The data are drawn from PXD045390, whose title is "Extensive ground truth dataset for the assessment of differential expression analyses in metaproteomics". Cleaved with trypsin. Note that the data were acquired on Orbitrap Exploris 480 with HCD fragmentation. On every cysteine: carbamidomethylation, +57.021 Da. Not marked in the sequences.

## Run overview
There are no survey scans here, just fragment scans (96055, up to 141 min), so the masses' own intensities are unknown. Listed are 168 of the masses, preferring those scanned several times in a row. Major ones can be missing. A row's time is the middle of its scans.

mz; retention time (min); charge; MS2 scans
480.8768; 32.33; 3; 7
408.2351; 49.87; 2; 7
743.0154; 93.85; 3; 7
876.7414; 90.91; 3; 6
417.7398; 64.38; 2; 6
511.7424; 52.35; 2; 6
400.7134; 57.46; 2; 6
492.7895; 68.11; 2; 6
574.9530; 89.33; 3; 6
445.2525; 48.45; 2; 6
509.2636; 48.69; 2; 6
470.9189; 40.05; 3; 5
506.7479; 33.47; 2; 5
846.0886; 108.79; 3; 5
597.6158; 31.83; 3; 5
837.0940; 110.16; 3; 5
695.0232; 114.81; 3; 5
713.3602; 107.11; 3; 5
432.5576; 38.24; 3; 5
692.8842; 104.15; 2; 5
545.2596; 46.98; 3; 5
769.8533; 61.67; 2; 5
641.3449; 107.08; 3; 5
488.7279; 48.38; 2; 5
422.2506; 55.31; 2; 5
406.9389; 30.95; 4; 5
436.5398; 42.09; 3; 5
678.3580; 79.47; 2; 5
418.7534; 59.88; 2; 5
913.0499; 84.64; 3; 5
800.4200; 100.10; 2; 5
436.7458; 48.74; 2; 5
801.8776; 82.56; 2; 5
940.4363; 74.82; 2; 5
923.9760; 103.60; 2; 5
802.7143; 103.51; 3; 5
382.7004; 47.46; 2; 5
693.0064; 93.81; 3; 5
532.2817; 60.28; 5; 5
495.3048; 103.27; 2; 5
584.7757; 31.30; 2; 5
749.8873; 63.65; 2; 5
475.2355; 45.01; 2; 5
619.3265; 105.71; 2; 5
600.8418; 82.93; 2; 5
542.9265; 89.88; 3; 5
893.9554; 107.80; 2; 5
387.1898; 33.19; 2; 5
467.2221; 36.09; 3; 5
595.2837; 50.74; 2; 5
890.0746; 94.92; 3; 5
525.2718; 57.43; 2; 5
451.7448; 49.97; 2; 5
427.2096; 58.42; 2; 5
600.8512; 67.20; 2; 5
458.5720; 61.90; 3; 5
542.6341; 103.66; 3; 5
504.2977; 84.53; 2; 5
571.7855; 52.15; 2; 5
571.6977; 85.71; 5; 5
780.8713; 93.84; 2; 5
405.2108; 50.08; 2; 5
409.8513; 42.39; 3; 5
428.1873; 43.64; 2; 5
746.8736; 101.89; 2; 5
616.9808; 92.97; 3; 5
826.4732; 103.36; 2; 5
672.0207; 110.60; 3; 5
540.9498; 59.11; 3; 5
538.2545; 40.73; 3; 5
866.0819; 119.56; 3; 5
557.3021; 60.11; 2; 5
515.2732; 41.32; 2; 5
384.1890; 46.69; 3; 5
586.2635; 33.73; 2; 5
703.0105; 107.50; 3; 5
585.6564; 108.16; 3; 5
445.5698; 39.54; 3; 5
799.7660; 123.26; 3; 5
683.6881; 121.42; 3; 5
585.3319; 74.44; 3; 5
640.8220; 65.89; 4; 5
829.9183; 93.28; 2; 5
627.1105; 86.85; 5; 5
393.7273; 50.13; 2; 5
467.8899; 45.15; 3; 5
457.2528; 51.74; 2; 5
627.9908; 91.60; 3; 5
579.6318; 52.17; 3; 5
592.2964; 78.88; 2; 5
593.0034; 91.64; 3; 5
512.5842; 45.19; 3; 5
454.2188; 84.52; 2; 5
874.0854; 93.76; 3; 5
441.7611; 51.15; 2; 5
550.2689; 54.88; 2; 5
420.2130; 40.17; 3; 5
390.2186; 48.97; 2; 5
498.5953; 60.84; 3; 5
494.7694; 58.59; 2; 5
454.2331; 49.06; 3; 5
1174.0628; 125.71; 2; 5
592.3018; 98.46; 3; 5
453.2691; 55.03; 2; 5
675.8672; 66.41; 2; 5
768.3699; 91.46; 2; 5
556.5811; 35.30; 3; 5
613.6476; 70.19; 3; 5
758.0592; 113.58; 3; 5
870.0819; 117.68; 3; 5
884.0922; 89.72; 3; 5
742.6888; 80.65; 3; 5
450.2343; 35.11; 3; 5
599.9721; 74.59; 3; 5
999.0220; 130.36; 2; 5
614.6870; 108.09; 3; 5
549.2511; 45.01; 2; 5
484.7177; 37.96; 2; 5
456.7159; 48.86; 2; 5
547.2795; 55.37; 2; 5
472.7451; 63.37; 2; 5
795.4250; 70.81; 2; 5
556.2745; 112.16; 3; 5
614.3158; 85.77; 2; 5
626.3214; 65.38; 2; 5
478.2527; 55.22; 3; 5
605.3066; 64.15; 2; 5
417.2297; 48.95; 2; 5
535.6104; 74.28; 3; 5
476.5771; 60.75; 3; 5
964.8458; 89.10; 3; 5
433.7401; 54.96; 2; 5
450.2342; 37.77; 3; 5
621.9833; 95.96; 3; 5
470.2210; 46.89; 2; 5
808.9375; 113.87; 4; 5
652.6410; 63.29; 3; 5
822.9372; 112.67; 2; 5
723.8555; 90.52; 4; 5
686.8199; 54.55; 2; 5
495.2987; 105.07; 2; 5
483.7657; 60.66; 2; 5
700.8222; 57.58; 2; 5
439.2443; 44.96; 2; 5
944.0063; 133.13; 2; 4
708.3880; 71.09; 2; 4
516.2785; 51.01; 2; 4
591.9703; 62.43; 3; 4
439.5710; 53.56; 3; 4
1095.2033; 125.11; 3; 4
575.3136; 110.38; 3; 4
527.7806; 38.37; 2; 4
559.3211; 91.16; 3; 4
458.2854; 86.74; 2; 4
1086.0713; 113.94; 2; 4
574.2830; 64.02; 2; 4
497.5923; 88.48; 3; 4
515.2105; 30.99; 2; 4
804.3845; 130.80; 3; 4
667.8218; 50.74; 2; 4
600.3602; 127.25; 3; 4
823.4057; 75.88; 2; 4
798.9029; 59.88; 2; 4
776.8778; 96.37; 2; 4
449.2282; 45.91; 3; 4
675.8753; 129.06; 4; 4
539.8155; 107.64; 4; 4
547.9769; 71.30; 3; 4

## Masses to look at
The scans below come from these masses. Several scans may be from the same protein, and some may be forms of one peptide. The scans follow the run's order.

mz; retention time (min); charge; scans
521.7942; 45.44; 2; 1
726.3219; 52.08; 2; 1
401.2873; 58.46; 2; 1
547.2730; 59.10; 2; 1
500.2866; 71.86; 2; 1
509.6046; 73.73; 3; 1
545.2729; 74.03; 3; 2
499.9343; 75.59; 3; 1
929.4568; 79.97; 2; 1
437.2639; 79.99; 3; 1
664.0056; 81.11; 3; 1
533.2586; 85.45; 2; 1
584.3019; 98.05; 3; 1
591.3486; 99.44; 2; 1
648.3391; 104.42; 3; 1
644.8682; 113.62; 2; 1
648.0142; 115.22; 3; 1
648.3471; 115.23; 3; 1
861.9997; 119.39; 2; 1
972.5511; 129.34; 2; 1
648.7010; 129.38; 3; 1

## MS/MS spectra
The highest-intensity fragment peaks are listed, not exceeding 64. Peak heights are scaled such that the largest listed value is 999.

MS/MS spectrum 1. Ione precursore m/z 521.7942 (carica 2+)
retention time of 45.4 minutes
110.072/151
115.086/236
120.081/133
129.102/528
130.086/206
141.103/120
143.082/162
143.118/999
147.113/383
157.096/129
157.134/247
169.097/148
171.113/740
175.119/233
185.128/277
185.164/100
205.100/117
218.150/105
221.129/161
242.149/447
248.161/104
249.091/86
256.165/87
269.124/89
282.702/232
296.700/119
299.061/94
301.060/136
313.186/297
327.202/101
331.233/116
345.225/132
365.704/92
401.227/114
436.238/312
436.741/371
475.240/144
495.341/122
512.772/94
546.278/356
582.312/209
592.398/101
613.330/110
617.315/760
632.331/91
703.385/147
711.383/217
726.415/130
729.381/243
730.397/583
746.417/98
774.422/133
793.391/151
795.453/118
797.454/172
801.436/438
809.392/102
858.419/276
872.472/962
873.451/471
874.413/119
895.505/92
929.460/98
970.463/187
ID: AVAALAAHYR, 0.99
Source protein: Thymidine phosphorylase (deoA, Q1MMW0, Rhizobium johnstonii)
Assignments:
110.072: imm(H)
115.086: int. AA-CO
143.082: int. AA
143.118: a2
171.113: b2
175.119: y1
242.149: b3
256.165: int. AAL
313.186: b4
327.202: int. AALA
365.704: y6²⁺
436.741: y8²⁺
475.240: y3
546.278: y4
617.315: y5
730.397: y6
801.436: y7
872.472: y8
Looks chimeric with: LAEFGNVHR/2 at m/z 521.77, with b2 185.128, y5 582.312, y6 729.381, y7 858.419, y8 929.460

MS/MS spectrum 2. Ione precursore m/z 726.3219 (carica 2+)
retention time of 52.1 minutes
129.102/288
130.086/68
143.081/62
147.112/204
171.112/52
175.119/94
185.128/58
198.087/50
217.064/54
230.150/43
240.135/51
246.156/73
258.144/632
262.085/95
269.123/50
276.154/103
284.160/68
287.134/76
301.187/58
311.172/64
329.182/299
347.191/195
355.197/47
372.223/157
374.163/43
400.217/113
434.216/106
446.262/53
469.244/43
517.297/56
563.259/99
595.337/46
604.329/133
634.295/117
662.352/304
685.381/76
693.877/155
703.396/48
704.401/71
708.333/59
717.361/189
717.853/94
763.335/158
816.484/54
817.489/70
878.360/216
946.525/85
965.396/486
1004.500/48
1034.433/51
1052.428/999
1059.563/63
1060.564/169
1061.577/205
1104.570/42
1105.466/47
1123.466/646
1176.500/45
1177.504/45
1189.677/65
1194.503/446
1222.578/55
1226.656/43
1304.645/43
ID: SGIAASSDEAEGMAR, 0.99
Source protein: Thymidine phosphorylase (deoA, Q1MMW0, Rhizobium johnstonii)
Assignments:
143.081: int. AA
171.112: int. GI
175.119: y1
185.128: int. IA
230.150: a3
240.135: b3-H2O
246.156: y2
258.144: b3
301.187: a4
311.172: b4-H2O
329.182: b4
372.223: a5
400.217: b5
434.216: y4
469.244: b6-H2O
563.259: y5
634.295: y6
763.335: y7
878.360: y8
965.396: y9
1052.428: y10
1123.466: y11
1176.500: y12-H2O
1177.504: y12-H2O+i
1194.503: y12
Looks chimeric with: M(ox)NKNELVSAVAEK/2 at m/z 724.87, with y1 147.112, b2 262.085, y2 276.154, y3 347.191, y4 446.262, y5 517.297, y6 604.329, y7 703.396, y8 816.484, y10 1059.563

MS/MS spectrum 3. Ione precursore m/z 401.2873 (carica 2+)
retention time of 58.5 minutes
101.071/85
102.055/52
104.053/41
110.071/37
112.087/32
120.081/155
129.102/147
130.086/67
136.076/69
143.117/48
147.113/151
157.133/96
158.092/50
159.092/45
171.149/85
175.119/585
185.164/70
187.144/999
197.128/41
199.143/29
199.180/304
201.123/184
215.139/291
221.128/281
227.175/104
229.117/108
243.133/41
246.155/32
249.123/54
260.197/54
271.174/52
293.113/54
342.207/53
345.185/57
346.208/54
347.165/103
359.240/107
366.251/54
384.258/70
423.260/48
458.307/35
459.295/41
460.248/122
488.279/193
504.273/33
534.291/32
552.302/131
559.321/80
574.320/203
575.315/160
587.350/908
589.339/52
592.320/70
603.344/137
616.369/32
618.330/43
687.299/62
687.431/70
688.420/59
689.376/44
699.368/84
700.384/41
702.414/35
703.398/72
ID: unidentified

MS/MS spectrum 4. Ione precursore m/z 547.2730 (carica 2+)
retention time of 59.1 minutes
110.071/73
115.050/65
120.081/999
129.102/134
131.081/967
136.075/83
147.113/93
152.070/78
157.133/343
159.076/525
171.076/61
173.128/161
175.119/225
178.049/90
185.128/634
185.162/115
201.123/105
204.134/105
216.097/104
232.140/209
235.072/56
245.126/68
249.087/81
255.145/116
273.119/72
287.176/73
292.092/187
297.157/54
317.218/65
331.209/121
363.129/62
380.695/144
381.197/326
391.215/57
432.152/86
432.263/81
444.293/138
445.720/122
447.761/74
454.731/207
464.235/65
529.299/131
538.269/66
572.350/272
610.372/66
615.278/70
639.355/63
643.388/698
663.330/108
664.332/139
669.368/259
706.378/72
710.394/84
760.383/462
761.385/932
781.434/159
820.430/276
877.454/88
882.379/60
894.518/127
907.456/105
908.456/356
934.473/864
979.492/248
ID: NCLDFLVGR, 0.80
Source protein: a variant or close relative of Thymidine phosphorylase (deoA, Q1MMW0, Rhizobium johnstonii), if the peptide is right
Assignments:
120.081: imm(F)
175.119: y1
232.140: y2
331.209: y3
444.293: y4
538.269: precursor-H2O²⁺
979.492: y8
Looks chimeric with: SIIAAHDVLR/2 at m/z 547.82, with b2 201.123, y5 639.355, y6 710.394, y7 781.434, y8 894.518

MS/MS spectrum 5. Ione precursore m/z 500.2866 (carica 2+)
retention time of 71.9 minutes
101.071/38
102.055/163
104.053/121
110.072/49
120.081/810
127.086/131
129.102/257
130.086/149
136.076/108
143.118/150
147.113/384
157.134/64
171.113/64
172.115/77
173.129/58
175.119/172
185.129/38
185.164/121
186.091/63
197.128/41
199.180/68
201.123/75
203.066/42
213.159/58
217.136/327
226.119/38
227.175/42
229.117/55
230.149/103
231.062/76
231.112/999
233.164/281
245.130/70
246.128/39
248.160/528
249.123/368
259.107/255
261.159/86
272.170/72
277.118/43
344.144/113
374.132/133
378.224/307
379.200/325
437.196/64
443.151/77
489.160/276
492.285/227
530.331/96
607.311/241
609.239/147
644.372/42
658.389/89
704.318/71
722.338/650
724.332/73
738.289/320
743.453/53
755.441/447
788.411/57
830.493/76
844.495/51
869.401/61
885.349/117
ID: MIPQEIIR, 0.45 / MLPQEIIR, 0.20
Source protein: Thymidine phosphorylase (deoA, Q1MMW0, Rhizobium johnstonii), if the peptide is right
Assignments under the best match:
101.071: imm(Q)
102.055: imm(E)
104.053: imm(M)
175.119: y1
217.136: a2
245.130: b2
378.224: y6²⁺
530.331: y4
658.389: y5
755.441: y6
Looks chimeric with: EFDDLMTK/2 at m/z 499.73, with y1 147.113, y2 248.160, b2 277.118, y3 379.200, y4 492.285, y5 607.311, y6 722.338, y7 869.401

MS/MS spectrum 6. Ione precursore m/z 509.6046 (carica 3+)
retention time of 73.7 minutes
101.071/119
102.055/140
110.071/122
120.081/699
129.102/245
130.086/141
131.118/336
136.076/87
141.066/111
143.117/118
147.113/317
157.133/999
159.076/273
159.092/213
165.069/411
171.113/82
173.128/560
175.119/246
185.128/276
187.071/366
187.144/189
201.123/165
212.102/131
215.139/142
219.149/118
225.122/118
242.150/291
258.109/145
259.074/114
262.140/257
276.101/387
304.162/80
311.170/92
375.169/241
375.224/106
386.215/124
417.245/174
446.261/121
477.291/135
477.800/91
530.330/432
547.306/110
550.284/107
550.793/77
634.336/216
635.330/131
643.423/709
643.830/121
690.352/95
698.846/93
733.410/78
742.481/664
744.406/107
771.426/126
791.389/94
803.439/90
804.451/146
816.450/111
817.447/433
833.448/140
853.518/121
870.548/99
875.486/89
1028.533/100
ID: LQWADVDRPIADK, 0.90
Source protein: Thymidine phosphorylase (deoA, Q1MMW0, Rhizobium johnstonii)
Assignments:
101.071: imm(Q)
129.102: y1-H2O
130.086: y1-NH3
147.113: y1
159.092: imm(W)
225.122: b2-NH3
242.150: b2
262.140: y2
446.261: y4
550.284: y10²⁺
698.846: y12-NH3²⁺
1028.533: y9
Looks chimeric with: M(ox)QVILLER/2 at m/z 509.29, with y1 175.119, b2 276.101, y2 304.162, b3 375.169, y3 417.245, y4 530.330, y6 742.481

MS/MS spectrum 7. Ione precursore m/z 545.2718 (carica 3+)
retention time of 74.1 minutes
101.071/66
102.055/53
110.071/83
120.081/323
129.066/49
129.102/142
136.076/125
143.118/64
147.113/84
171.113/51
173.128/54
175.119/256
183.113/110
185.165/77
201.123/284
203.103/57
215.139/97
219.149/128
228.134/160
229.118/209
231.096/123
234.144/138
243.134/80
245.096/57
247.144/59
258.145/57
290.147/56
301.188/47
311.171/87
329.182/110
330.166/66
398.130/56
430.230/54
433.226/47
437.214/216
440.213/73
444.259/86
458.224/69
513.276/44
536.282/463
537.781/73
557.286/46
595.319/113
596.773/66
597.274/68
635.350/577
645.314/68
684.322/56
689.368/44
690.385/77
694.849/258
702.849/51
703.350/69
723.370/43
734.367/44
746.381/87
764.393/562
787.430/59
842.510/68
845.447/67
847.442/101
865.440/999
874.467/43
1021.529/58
ID: no reliable match

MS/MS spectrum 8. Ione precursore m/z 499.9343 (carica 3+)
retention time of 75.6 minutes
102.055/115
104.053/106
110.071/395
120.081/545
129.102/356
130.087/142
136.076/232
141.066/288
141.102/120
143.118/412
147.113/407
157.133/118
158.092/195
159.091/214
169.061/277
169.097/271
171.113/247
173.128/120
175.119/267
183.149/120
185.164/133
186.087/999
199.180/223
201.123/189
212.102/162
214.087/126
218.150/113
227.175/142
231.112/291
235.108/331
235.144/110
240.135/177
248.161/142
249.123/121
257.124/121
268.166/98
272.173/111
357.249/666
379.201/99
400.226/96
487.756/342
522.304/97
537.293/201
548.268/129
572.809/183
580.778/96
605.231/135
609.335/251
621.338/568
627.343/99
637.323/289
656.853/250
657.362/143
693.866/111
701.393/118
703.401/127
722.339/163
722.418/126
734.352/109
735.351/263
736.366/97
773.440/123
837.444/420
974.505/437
ID: ANAPAVHDLSFSIR, 0.99
Source protein: ATP-binding and permease component of ABC transporter protein (RL3632, Q1MD56, Rhizobium johnstonii)
Assignments:
110.071: imm(H)
120.081: imm(F)
158.092: a2
169.061: b2-NH3
175.119: y1
186.087: b2
240.135: int. APA
257.124: b3
268.166: int. PAV
487.756: y8²⁺
522.304: y4
537.293: y9²⁺
572.809: y10²⁺
609.335: y5
621.338: y11²⁺
656.853: y12²⁺
722.418: y6
837.444: y7
974.505: y8

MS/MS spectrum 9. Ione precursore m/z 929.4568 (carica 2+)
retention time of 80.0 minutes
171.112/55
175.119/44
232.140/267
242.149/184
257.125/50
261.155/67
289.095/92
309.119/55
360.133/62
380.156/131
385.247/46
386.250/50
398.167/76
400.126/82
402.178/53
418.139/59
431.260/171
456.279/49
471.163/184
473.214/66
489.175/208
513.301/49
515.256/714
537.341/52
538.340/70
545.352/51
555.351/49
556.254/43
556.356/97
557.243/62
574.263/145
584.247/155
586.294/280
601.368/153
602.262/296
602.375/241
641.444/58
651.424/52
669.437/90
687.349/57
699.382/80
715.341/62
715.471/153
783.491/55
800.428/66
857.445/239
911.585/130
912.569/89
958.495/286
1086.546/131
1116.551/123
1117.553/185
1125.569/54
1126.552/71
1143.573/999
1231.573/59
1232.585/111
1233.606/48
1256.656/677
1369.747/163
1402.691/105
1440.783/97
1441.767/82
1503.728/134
ID: EAGCAIIGQTGTLAPADGR, 0.99
Source protein: Thymidine phosphorylase (deoA, Q1MMW0, Rhizobium johnstonii)
Assignments:
175.119: y1
232.140: y2
289.095: int. AGC
360.133: int. AGCA
400.126: b4-H2O
402.178: int. GCAI
418.139: b4
471.163: b5-H2O
489.175: b5
515.256: y5
574.263: a6
584.247: b6-H2O
586.294: y6
602.262: b6
687.349: a7
699.382: y7
715.341: b7
800.428: y8
857.445: y9
958.495: y10
1086.546: y11
1125.569: y12-H2O
1126.552: y12-NH3
1143.573: y12
1256.656: y13
1369.747: y14
1440.783: y15
Looks chimeric with: GLAITGIDPDSDAADKGIK/2 at m/z 928.98, with b2 171.112, b3 242.149, b5 456.279, b6 513.301, y11 1116.551, y12 1231.573

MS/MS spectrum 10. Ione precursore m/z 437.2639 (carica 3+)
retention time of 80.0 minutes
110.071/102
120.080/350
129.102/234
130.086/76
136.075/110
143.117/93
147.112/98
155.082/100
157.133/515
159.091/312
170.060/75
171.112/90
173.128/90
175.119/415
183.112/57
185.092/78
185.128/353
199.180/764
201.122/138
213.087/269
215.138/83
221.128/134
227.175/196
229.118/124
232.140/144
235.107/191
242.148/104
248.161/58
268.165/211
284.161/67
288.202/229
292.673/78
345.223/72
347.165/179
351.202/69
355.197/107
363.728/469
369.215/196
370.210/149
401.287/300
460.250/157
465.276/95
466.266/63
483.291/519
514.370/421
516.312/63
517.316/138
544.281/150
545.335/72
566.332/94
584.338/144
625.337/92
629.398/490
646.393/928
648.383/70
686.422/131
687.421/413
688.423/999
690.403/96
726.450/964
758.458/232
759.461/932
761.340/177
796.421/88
ID: KSPGITPDILLR, 0.99
Source protein: Leucyl/phenylalanyl-tRNA--protein transferase (aat, Q1MHI4, Rhizobium johnstonii)
Assignments:
175.119: y1
242.148: b5²⁺
268.165: int. PGI
284.161: b6-NH3²⁺
288.202: y2
292.673: b6²⁺
355.197: int. SPGI
363.728: y6²⁺
369.215: int. PGIT
370.210: b4
401.287: y3
465.276: b5-H2O
466.266: b5-NH3
483.291: b5
514.370: y4
566.332: b6-H2O
584.338: b6
629.398: y5
726.450: y6
796.421: b8

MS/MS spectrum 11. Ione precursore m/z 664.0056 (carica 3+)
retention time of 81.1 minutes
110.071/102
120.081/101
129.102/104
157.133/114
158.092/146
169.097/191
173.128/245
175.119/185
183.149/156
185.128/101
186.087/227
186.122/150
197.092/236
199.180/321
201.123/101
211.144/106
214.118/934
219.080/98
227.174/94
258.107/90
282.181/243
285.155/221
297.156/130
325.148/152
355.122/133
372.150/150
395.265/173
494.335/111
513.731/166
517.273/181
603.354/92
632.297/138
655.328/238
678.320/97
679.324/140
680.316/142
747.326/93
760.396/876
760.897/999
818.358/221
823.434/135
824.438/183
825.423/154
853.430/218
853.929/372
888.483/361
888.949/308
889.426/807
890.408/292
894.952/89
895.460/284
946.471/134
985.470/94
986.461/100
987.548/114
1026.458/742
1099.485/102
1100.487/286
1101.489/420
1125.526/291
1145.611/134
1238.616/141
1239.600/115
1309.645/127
ID: VNAGEPIALVHAADDAAAER, 0.99
Source protein: Thymidine phosphorylase (deoA, Q1MMW0, Rhizobium johnstonii)
Assignments:
110.071: imm(H)
157.133: int. IA-CO
158.092: y1-NH3
175.119: y1
183.149: int. PI-CO
185.128: int. IA
186.087: int. NA
186.122: a2
197.092: b2-NH3
211.144: int. PI
214.118: b2
258.107: int. AGE
282.181: int. PIA
285.155: b3
325.148: b4-NH3
372.150: int. NAGE
395.265: int. PIAL
494.335: int. PIALV
513.731: y10²⁺
517.273: y5
632.297: y6
655.328: y13²⁺
747.326: y7
760.396: y15²⁺
760.897: y15²⁺+i
818.358: y8
853.430: y17²⁺
853.929: y17²⁺+i
888.949: y18²⁺
1026.458: y10
1125.526: y11
1238.616: y12
1309.645: y13

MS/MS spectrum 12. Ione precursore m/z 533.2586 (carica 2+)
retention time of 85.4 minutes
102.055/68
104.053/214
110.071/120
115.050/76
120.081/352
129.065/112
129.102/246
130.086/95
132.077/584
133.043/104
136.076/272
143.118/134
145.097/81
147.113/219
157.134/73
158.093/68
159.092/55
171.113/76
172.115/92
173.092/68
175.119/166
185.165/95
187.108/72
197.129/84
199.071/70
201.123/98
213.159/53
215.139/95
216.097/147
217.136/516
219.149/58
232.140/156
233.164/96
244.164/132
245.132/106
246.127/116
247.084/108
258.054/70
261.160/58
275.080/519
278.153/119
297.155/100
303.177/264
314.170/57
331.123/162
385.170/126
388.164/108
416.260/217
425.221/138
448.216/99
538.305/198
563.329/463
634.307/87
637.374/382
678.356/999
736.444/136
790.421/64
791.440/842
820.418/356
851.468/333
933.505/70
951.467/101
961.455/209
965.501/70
ID: NCLDFLAGR, 0.99
Source protein: Thymidine phosphorylase (deoA, Q1MMW0, Rhizobium johnstonii)
Assignments:
120.081: imm(F)
133.043: imm(C(cam))
158.093: y1-NH3
175.119: y1
232.140: y2
247.084: a2
258.054: b2-NH3
275.080: b2
303.177: y3
388.164: b3
416.260: y4
563.329: y5
678.356: y6
791.440: y7
951.467: y8
Looks chimeric with: TNDVVLFMK/2 at m/z 533.78, with y1 147.113, b2 216.097, y2 278.153, b3 331.123, y3 425.221, y4 538.305, y5 637.374, y6 736.444, y7 851.468

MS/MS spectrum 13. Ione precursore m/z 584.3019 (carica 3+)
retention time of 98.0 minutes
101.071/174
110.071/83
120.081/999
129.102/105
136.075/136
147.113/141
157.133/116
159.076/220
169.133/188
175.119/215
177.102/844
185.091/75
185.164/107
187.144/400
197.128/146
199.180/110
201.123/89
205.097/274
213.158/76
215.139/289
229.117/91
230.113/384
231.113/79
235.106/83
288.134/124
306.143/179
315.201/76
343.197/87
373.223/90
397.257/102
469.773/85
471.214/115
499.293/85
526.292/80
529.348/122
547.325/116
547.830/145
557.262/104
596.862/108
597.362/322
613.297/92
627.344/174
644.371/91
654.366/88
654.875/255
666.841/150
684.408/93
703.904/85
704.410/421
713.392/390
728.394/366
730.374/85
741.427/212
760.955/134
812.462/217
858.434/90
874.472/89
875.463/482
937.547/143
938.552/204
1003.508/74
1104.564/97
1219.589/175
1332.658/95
ID: GFTLLDTQFTTEHLK, 0.99
Source protein: Leucyl/phenylalanyl-tRNA--protein transferase (aat, Q1MHI4, Rhizobium johnstonii)
Assignments:
101.071: imm(Q)
110.071: imm(H)
120.081: imm(F)
129.102: y1-H2O
147.113: y1
177.102: a2
205.097: b2
288.134: b3-H2O
306.143: b3
397.257: y3
526.292: y4
627.344: y5
666.841: y11²⁺
728.394: y6
730.374: b7-H2O
858.434: b8-H2O
875.463: y7
1003.508: y8
1104.564: y9
1219.589: y10
1332.658: y11
Looks chimeric with: RTGAIVDVPVGPELLGR/3 at m/z 583.67, with y1 175.119, b5 499.293, b7 713.392, y7 741.427, b8 812.462, y9 937.547

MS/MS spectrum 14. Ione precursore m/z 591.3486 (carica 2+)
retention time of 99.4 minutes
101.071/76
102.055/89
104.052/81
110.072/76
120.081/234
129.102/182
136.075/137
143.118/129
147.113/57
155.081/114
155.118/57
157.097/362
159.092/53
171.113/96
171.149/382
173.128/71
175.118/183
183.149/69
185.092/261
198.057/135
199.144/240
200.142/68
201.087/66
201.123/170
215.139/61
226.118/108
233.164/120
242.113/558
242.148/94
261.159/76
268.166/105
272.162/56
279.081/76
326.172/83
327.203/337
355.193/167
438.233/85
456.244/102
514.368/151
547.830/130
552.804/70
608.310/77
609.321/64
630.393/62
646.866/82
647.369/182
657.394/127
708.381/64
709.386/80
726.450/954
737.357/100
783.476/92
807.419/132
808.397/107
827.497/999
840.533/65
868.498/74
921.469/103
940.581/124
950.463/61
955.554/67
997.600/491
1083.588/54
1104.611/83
Relative to scan 10, the neutral mass is about 128.09 Da lighter. Shared peaks include that scan's y1, y4 and y6. Shifted by that mass: that scan's b6 to 456.244 (b5 here).
ID: SPGITPDILLR, 0.99
Source protein: Leucyl/phenylalanyl-tRNA--protein transferase (aat, Q1MHI4, Rhizobium johnstonii)
Assignments:
143.118: int. GI-CO
155.081: int. PG
157.097: a2
171.113: int. GI
175.118: y1
185.092: b2
215.139: int. IT
242.113: b3
268.166: int. PGI
272.162: int. GIT
326.172: int. PDI
327.203: a4
355.193: b4
438.233: b5-H2O
456.244: b5
514.368: y4
547.830: y10²⁺
726.450: y6
827.497: y7
940.581: y8
997.600: y9

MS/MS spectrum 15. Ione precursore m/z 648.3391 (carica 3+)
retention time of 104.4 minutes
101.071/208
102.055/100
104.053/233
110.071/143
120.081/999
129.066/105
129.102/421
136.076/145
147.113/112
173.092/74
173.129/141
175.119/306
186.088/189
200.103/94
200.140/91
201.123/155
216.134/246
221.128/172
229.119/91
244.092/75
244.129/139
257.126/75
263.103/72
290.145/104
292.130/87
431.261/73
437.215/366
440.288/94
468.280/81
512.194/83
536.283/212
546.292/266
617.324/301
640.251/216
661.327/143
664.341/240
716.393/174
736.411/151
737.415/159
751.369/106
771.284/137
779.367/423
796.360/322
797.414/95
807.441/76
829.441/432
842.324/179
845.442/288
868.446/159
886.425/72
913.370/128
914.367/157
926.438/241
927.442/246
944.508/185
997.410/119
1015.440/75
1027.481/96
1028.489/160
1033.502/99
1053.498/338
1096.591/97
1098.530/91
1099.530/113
ID: GQAETLAQSLVEVAN(deam)GAGVK, 0.99
Source protein: Thymidine phosphorylase (deoA, Q1MMW0, Rhizobium johnstonii)
Assignments:
101.071: imm(Q)
102.055: imm(E)
129.102: y1-H2O
147.113: y1
186.088: b2
216.134: y5²⁺
257.126: b3
431.261: y5
546.292: y6
617.324: y7
716.393: y8
845.442: y9
886.425: b9
944.508: y10

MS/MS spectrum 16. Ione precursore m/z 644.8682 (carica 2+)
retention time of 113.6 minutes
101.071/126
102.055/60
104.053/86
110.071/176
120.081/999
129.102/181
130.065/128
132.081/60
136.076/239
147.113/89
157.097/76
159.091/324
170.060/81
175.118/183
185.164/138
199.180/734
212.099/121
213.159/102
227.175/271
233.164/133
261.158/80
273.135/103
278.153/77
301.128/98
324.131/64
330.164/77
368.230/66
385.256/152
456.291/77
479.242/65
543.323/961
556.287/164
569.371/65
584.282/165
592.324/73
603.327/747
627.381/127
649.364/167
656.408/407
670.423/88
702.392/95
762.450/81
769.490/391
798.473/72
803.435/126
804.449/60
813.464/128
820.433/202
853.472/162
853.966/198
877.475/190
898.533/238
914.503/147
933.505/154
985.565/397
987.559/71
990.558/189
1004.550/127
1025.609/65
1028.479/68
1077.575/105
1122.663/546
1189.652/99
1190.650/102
ID: VGFSELLPLGTR, 0.99
Source protein: Thymidine phosphorylase (deoA, Q1MMW0, Rhizobium johnstonii)
Assignments:
102.055: imm(E)
120.081: imm(F)
129.102: a2
157.097: b2
175.118: y1
330.164: int. SEL
543.323: y5
656.408: y6
769.490: y7
898.533: y8
985.565: y9
1189.652: y11
1190.650: y11+i
Looks chimeric with: IIFLEGHPNLQTLAPLR/3 at m/z 644.71, with b2 227.175, y3 385.256, y4 456.291, y5 569.371, y6 670.423, y9 1025.609, y10 1122.663

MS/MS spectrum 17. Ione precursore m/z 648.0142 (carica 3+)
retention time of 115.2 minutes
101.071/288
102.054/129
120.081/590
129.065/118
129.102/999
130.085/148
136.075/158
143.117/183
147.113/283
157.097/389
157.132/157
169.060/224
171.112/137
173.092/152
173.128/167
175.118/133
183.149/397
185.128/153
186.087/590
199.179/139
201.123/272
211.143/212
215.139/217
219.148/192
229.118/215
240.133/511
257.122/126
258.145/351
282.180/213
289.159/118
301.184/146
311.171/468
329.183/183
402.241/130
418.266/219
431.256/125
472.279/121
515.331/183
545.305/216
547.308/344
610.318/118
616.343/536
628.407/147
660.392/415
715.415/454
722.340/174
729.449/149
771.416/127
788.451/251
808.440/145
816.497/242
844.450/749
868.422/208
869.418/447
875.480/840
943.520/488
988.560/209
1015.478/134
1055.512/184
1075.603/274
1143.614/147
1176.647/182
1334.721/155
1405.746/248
Compared with scan 15, this peptide measures about 0.97 Da lighter. The peaks in common include scan 15's b2, b3, y1 and y5. Shifted by that mass: scan 15's y6 to 545.305, y7 to 616.343, y8 to 715.415, y9 to 844.450, y10 to 943.520.
ID: GQAETLAQSLVEVANGAGVK, 0.90
Source protein: Thymidine phosphorylase (deoA, Q1MMW0, Rhizobium johnstonii)
Assignments:
101.071: imm(Q)
102.054: imm(E)
129.102: y1-H2O
130.085: y1-NH3
147.113: y1
169.060: b2-NH3
186.087: b2
257.122: b3
311.171: int. QSL-H2O
329.183: int. QSL
431.256: y5
545.305: y6
616.343: y7
715.415: y8
844.450: y9
868.422: b9-H2O
943.520: y10
Looks chimeric with: FVAEGGTAPANLSTLIIGGR/3 at m/z 648.69, with y1 175.118, y3 289.159, y5 515.331, y8 816.497, b11 1015.478

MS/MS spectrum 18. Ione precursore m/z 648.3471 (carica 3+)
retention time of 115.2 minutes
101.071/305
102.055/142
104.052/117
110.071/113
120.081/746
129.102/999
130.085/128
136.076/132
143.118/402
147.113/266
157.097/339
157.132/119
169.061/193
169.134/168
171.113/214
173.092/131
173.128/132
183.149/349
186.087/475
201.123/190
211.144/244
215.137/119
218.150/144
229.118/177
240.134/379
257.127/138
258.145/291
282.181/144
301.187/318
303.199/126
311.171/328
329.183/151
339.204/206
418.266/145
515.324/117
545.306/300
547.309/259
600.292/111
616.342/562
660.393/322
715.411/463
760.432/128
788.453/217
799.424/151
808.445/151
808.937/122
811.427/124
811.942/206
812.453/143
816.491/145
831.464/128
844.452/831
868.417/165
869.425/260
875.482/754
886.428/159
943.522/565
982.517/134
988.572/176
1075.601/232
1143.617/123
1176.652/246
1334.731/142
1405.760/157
ID: GQAETLAQSLVEVANGAGVK via the M+1 peak, 0.99
Source protein: Thymidine phosphorylase (deoA, Q1MMW0, Rhizobium johnstonii)
Assignments:
101.071: imm(Q)
102.055: imm(E)
129.102: y1-H2O
130.085: y1-NH3
147.113: y1
169.061: b2-NH3
186.087: b2
257.127: b3
303.199: y3
311.171: int. QSL-H2O
329.183: int. QSL
545.306: y6
616.342: y7
715.411: y8
844.452: y9
868.417: b9-H2O
869.425: b9-H2O+i
886.428: b9
943.522: y10

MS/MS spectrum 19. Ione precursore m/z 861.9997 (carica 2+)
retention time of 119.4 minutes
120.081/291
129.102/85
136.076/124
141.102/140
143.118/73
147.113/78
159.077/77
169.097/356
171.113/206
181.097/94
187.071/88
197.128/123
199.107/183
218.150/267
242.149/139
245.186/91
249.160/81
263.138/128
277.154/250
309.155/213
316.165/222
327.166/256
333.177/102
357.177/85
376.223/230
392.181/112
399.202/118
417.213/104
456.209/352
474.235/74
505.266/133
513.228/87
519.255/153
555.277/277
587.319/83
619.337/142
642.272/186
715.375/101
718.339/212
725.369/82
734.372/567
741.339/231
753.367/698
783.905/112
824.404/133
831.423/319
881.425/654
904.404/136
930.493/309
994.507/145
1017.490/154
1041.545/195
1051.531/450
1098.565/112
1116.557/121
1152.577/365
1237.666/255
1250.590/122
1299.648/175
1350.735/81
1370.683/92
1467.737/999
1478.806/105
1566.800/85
ID: ITEEKPELTPVIAGLI, 0.90
Source protein: Thymidine phosphorylase (deoA, Q1MMW0, Rhizobium johnstonii)
Assignments:
197.128: b2-H2O
245.186: y2
619.337: b11²⁺
1041.545: b9
1237.666: b11
1478.806: b14
Looks chimeric with: ADPTQEVYLVPAFTGLGAPHWDAK/3 at m/z 861.77, with y1 147.113, b2 187.071, y2 218.150, y3 333.177, b5 513.228, y4 519.255, b6 642.272, b7 741.339, y6 753.367, y7 824.404, y8 881.425, b8 904.404, y9 994.507, b9 1017.490, y10 1051.531, b10 1116.557, y11 1152.577, y12 1299.648, y13 1370.683, y14 1467.737, y15 1566.800

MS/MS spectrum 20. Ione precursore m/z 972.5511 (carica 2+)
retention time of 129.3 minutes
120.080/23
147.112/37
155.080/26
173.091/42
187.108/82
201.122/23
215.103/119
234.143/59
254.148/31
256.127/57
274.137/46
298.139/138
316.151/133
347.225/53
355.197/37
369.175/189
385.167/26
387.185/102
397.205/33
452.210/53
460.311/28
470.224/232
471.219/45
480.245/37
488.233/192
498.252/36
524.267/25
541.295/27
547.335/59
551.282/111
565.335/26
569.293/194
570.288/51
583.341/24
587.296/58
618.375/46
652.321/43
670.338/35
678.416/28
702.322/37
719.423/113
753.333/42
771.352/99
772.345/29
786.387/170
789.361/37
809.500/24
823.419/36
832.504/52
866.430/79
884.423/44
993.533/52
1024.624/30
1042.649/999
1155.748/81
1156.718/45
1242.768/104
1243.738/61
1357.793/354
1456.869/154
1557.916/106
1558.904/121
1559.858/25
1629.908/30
ID: DVTATVDSIPLITASILSK, 0.99
Source protein: Thymidine phosphorylase (deoA, Q1MMW0, Rhizobium johnstonii)
Assignments:
147.112: y1
155.080: int. TA-H2O
173.091: int. TA
187.108: a2
201.122: int. VT
215.103: b2
234.143: y2
256.127: int. TAT-H2O
274.137: int. TAT
298.139: b3-H2O
316.151: b3
347.225: y3
369.175: b4-H2O
387.185: b4
460.311: y4
470.224: b5-H2O
488.233: b5
547.335: y5
569.293: b6-H2O
583.341: int. PLITAS
587.296: b6
618.375: y6
702.322: b7
719.423: y7
771.352: b8-H2O
789.361: b8
832.504: y8
884.423: b9-H2O
1024.624: y10-H2O
1042.649: y10
1155.748: y11
1242.768: y12
1357.793: y13
1456.869: y14
1557.916: y15

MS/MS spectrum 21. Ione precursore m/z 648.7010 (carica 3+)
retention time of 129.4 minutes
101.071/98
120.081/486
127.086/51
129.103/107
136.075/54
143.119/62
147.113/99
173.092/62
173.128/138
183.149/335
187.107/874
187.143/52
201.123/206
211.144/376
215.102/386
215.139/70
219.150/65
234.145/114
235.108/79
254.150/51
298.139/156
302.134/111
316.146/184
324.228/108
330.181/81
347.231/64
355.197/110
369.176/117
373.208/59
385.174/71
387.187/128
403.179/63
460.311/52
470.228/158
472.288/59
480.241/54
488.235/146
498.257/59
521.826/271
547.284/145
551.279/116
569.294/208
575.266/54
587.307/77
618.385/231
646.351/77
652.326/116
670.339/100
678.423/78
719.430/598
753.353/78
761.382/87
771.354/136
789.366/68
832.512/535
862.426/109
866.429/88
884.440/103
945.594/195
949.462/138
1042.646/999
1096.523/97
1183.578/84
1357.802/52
The same neutral mass as scan 20, at another charge and at about the same time. Recurring here: that scan's y2, y3, y4, y6, y7, y8, y10 and y13.
ID: DVTATVDSIPLITASILSK, 0.99
Source protein: Thymidine phosphorylase (deoA, Q1MMW0, Rhizobium johnstonii)
Assignments:
129.103: y1-H2O
147.113: y1
173.092: int. TA
183.149: int. IP-CO
187.107: a2
187.143: int. IT-CO
211.144: int. IP
215.102: b2
215.139: int. IT
234.145: y2
298.139: b3-H2O
302.134: int. VDS
316.146: b3
324.228: int. IPL
347.231: y3
369.176: b4-H2O
373.208: int. VTAT
387.187: b4
403.179: int. TVDS
460.311: y4
470.228: b5-H2O
488.235: b5
521.826: y10²⁺
569.294: b6-H2O
587.307: b6
618.385: y6
719.430: y7
771.354: b8-H2O
789.366: b8
832.512: y8
884.440: b9-H2O
945.594: y9
1042.646: y10
1357.802: y13
Looks chimeric with: LSFSTDVGESVR/2 at m/z 648.83, with b2 201.123, y5 547.284, y6 646.351, y7 761.382, y8 862.426, y9 949.462, y10 1096.523

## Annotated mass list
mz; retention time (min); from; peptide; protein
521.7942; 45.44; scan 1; AVAALAAHYR; deoA
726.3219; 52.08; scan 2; SGIAASSDEAEGMAR; deoA
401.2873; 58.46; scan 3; no label; -
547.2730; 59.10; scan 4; NCLDFLVGR (uncertain); a variant or close relative of deoA, if the peptide is right
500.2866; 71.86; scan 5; MIPQEIIR (only a guess); deoA, if the peptide is right
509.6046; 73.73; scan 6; LQWADVDRPIADK; deoA
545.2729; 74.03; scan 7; no label; -
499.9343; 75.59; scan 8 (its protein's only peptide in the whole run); ANAPAVHDLSFSIR; ATP-binding and permease component of ABC transporter protein (Q1MD56) (rests on one peptide)
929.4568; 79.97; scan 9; EAGCAIIGQTGTLAPADGR; deoA
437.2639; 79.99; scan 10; KSPGITPDILLR; aat
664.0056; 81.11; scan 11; VNAGEPIALVHAADDAAAER; deoA
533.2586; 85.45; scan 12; NCLDFLAGR; deoA
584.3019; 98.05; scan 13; GFTLLDTQFTTEHLK; aat
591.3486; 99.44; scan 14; SPGITPDILLR; aat
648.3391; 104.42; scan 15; GQAETLAQSLVEVAN(deam)GAGVK; deoA
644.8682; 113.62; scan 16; VGFSELLPLGTR; deoA
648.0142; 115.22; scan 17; GQAETLAQSLVEVANGAGVK; deoA
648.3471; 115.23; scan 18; GQAETLAQSLVEVANGAGVK via the M+1 peak; deoA
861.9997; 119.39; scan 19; ITEEKPELTPVIAGLI; deoA
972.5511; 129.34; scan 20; DVTATVDSIPLITASILSK; deoA
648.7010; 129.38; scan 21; DVTATVDSIPLITASILSK; deoA

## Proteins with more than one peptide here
- Scans 1, 2, 6, 9, 11, 12, 15, 16, 17, 18, 19, 20 and 21: 10 peptides of Thymidine phosphorylase (deoA, Q1MMW0, Rhizobium johnstonii). These scans cover residues 69-81, 145-163, 169-187, 212-231, 255-263, 284-298 and 378-435 of its 435 residues. Scans 4 and 5 may belong here too.
- Scans 10, 13 and 14: 3 peptides of Leucyl/phenylalanyl-tRNA--protein transferase (aat, Q1MHI4, Rhizobium johnstonii). These scans cover residues 7-18 and 163-177 of its 204 residues.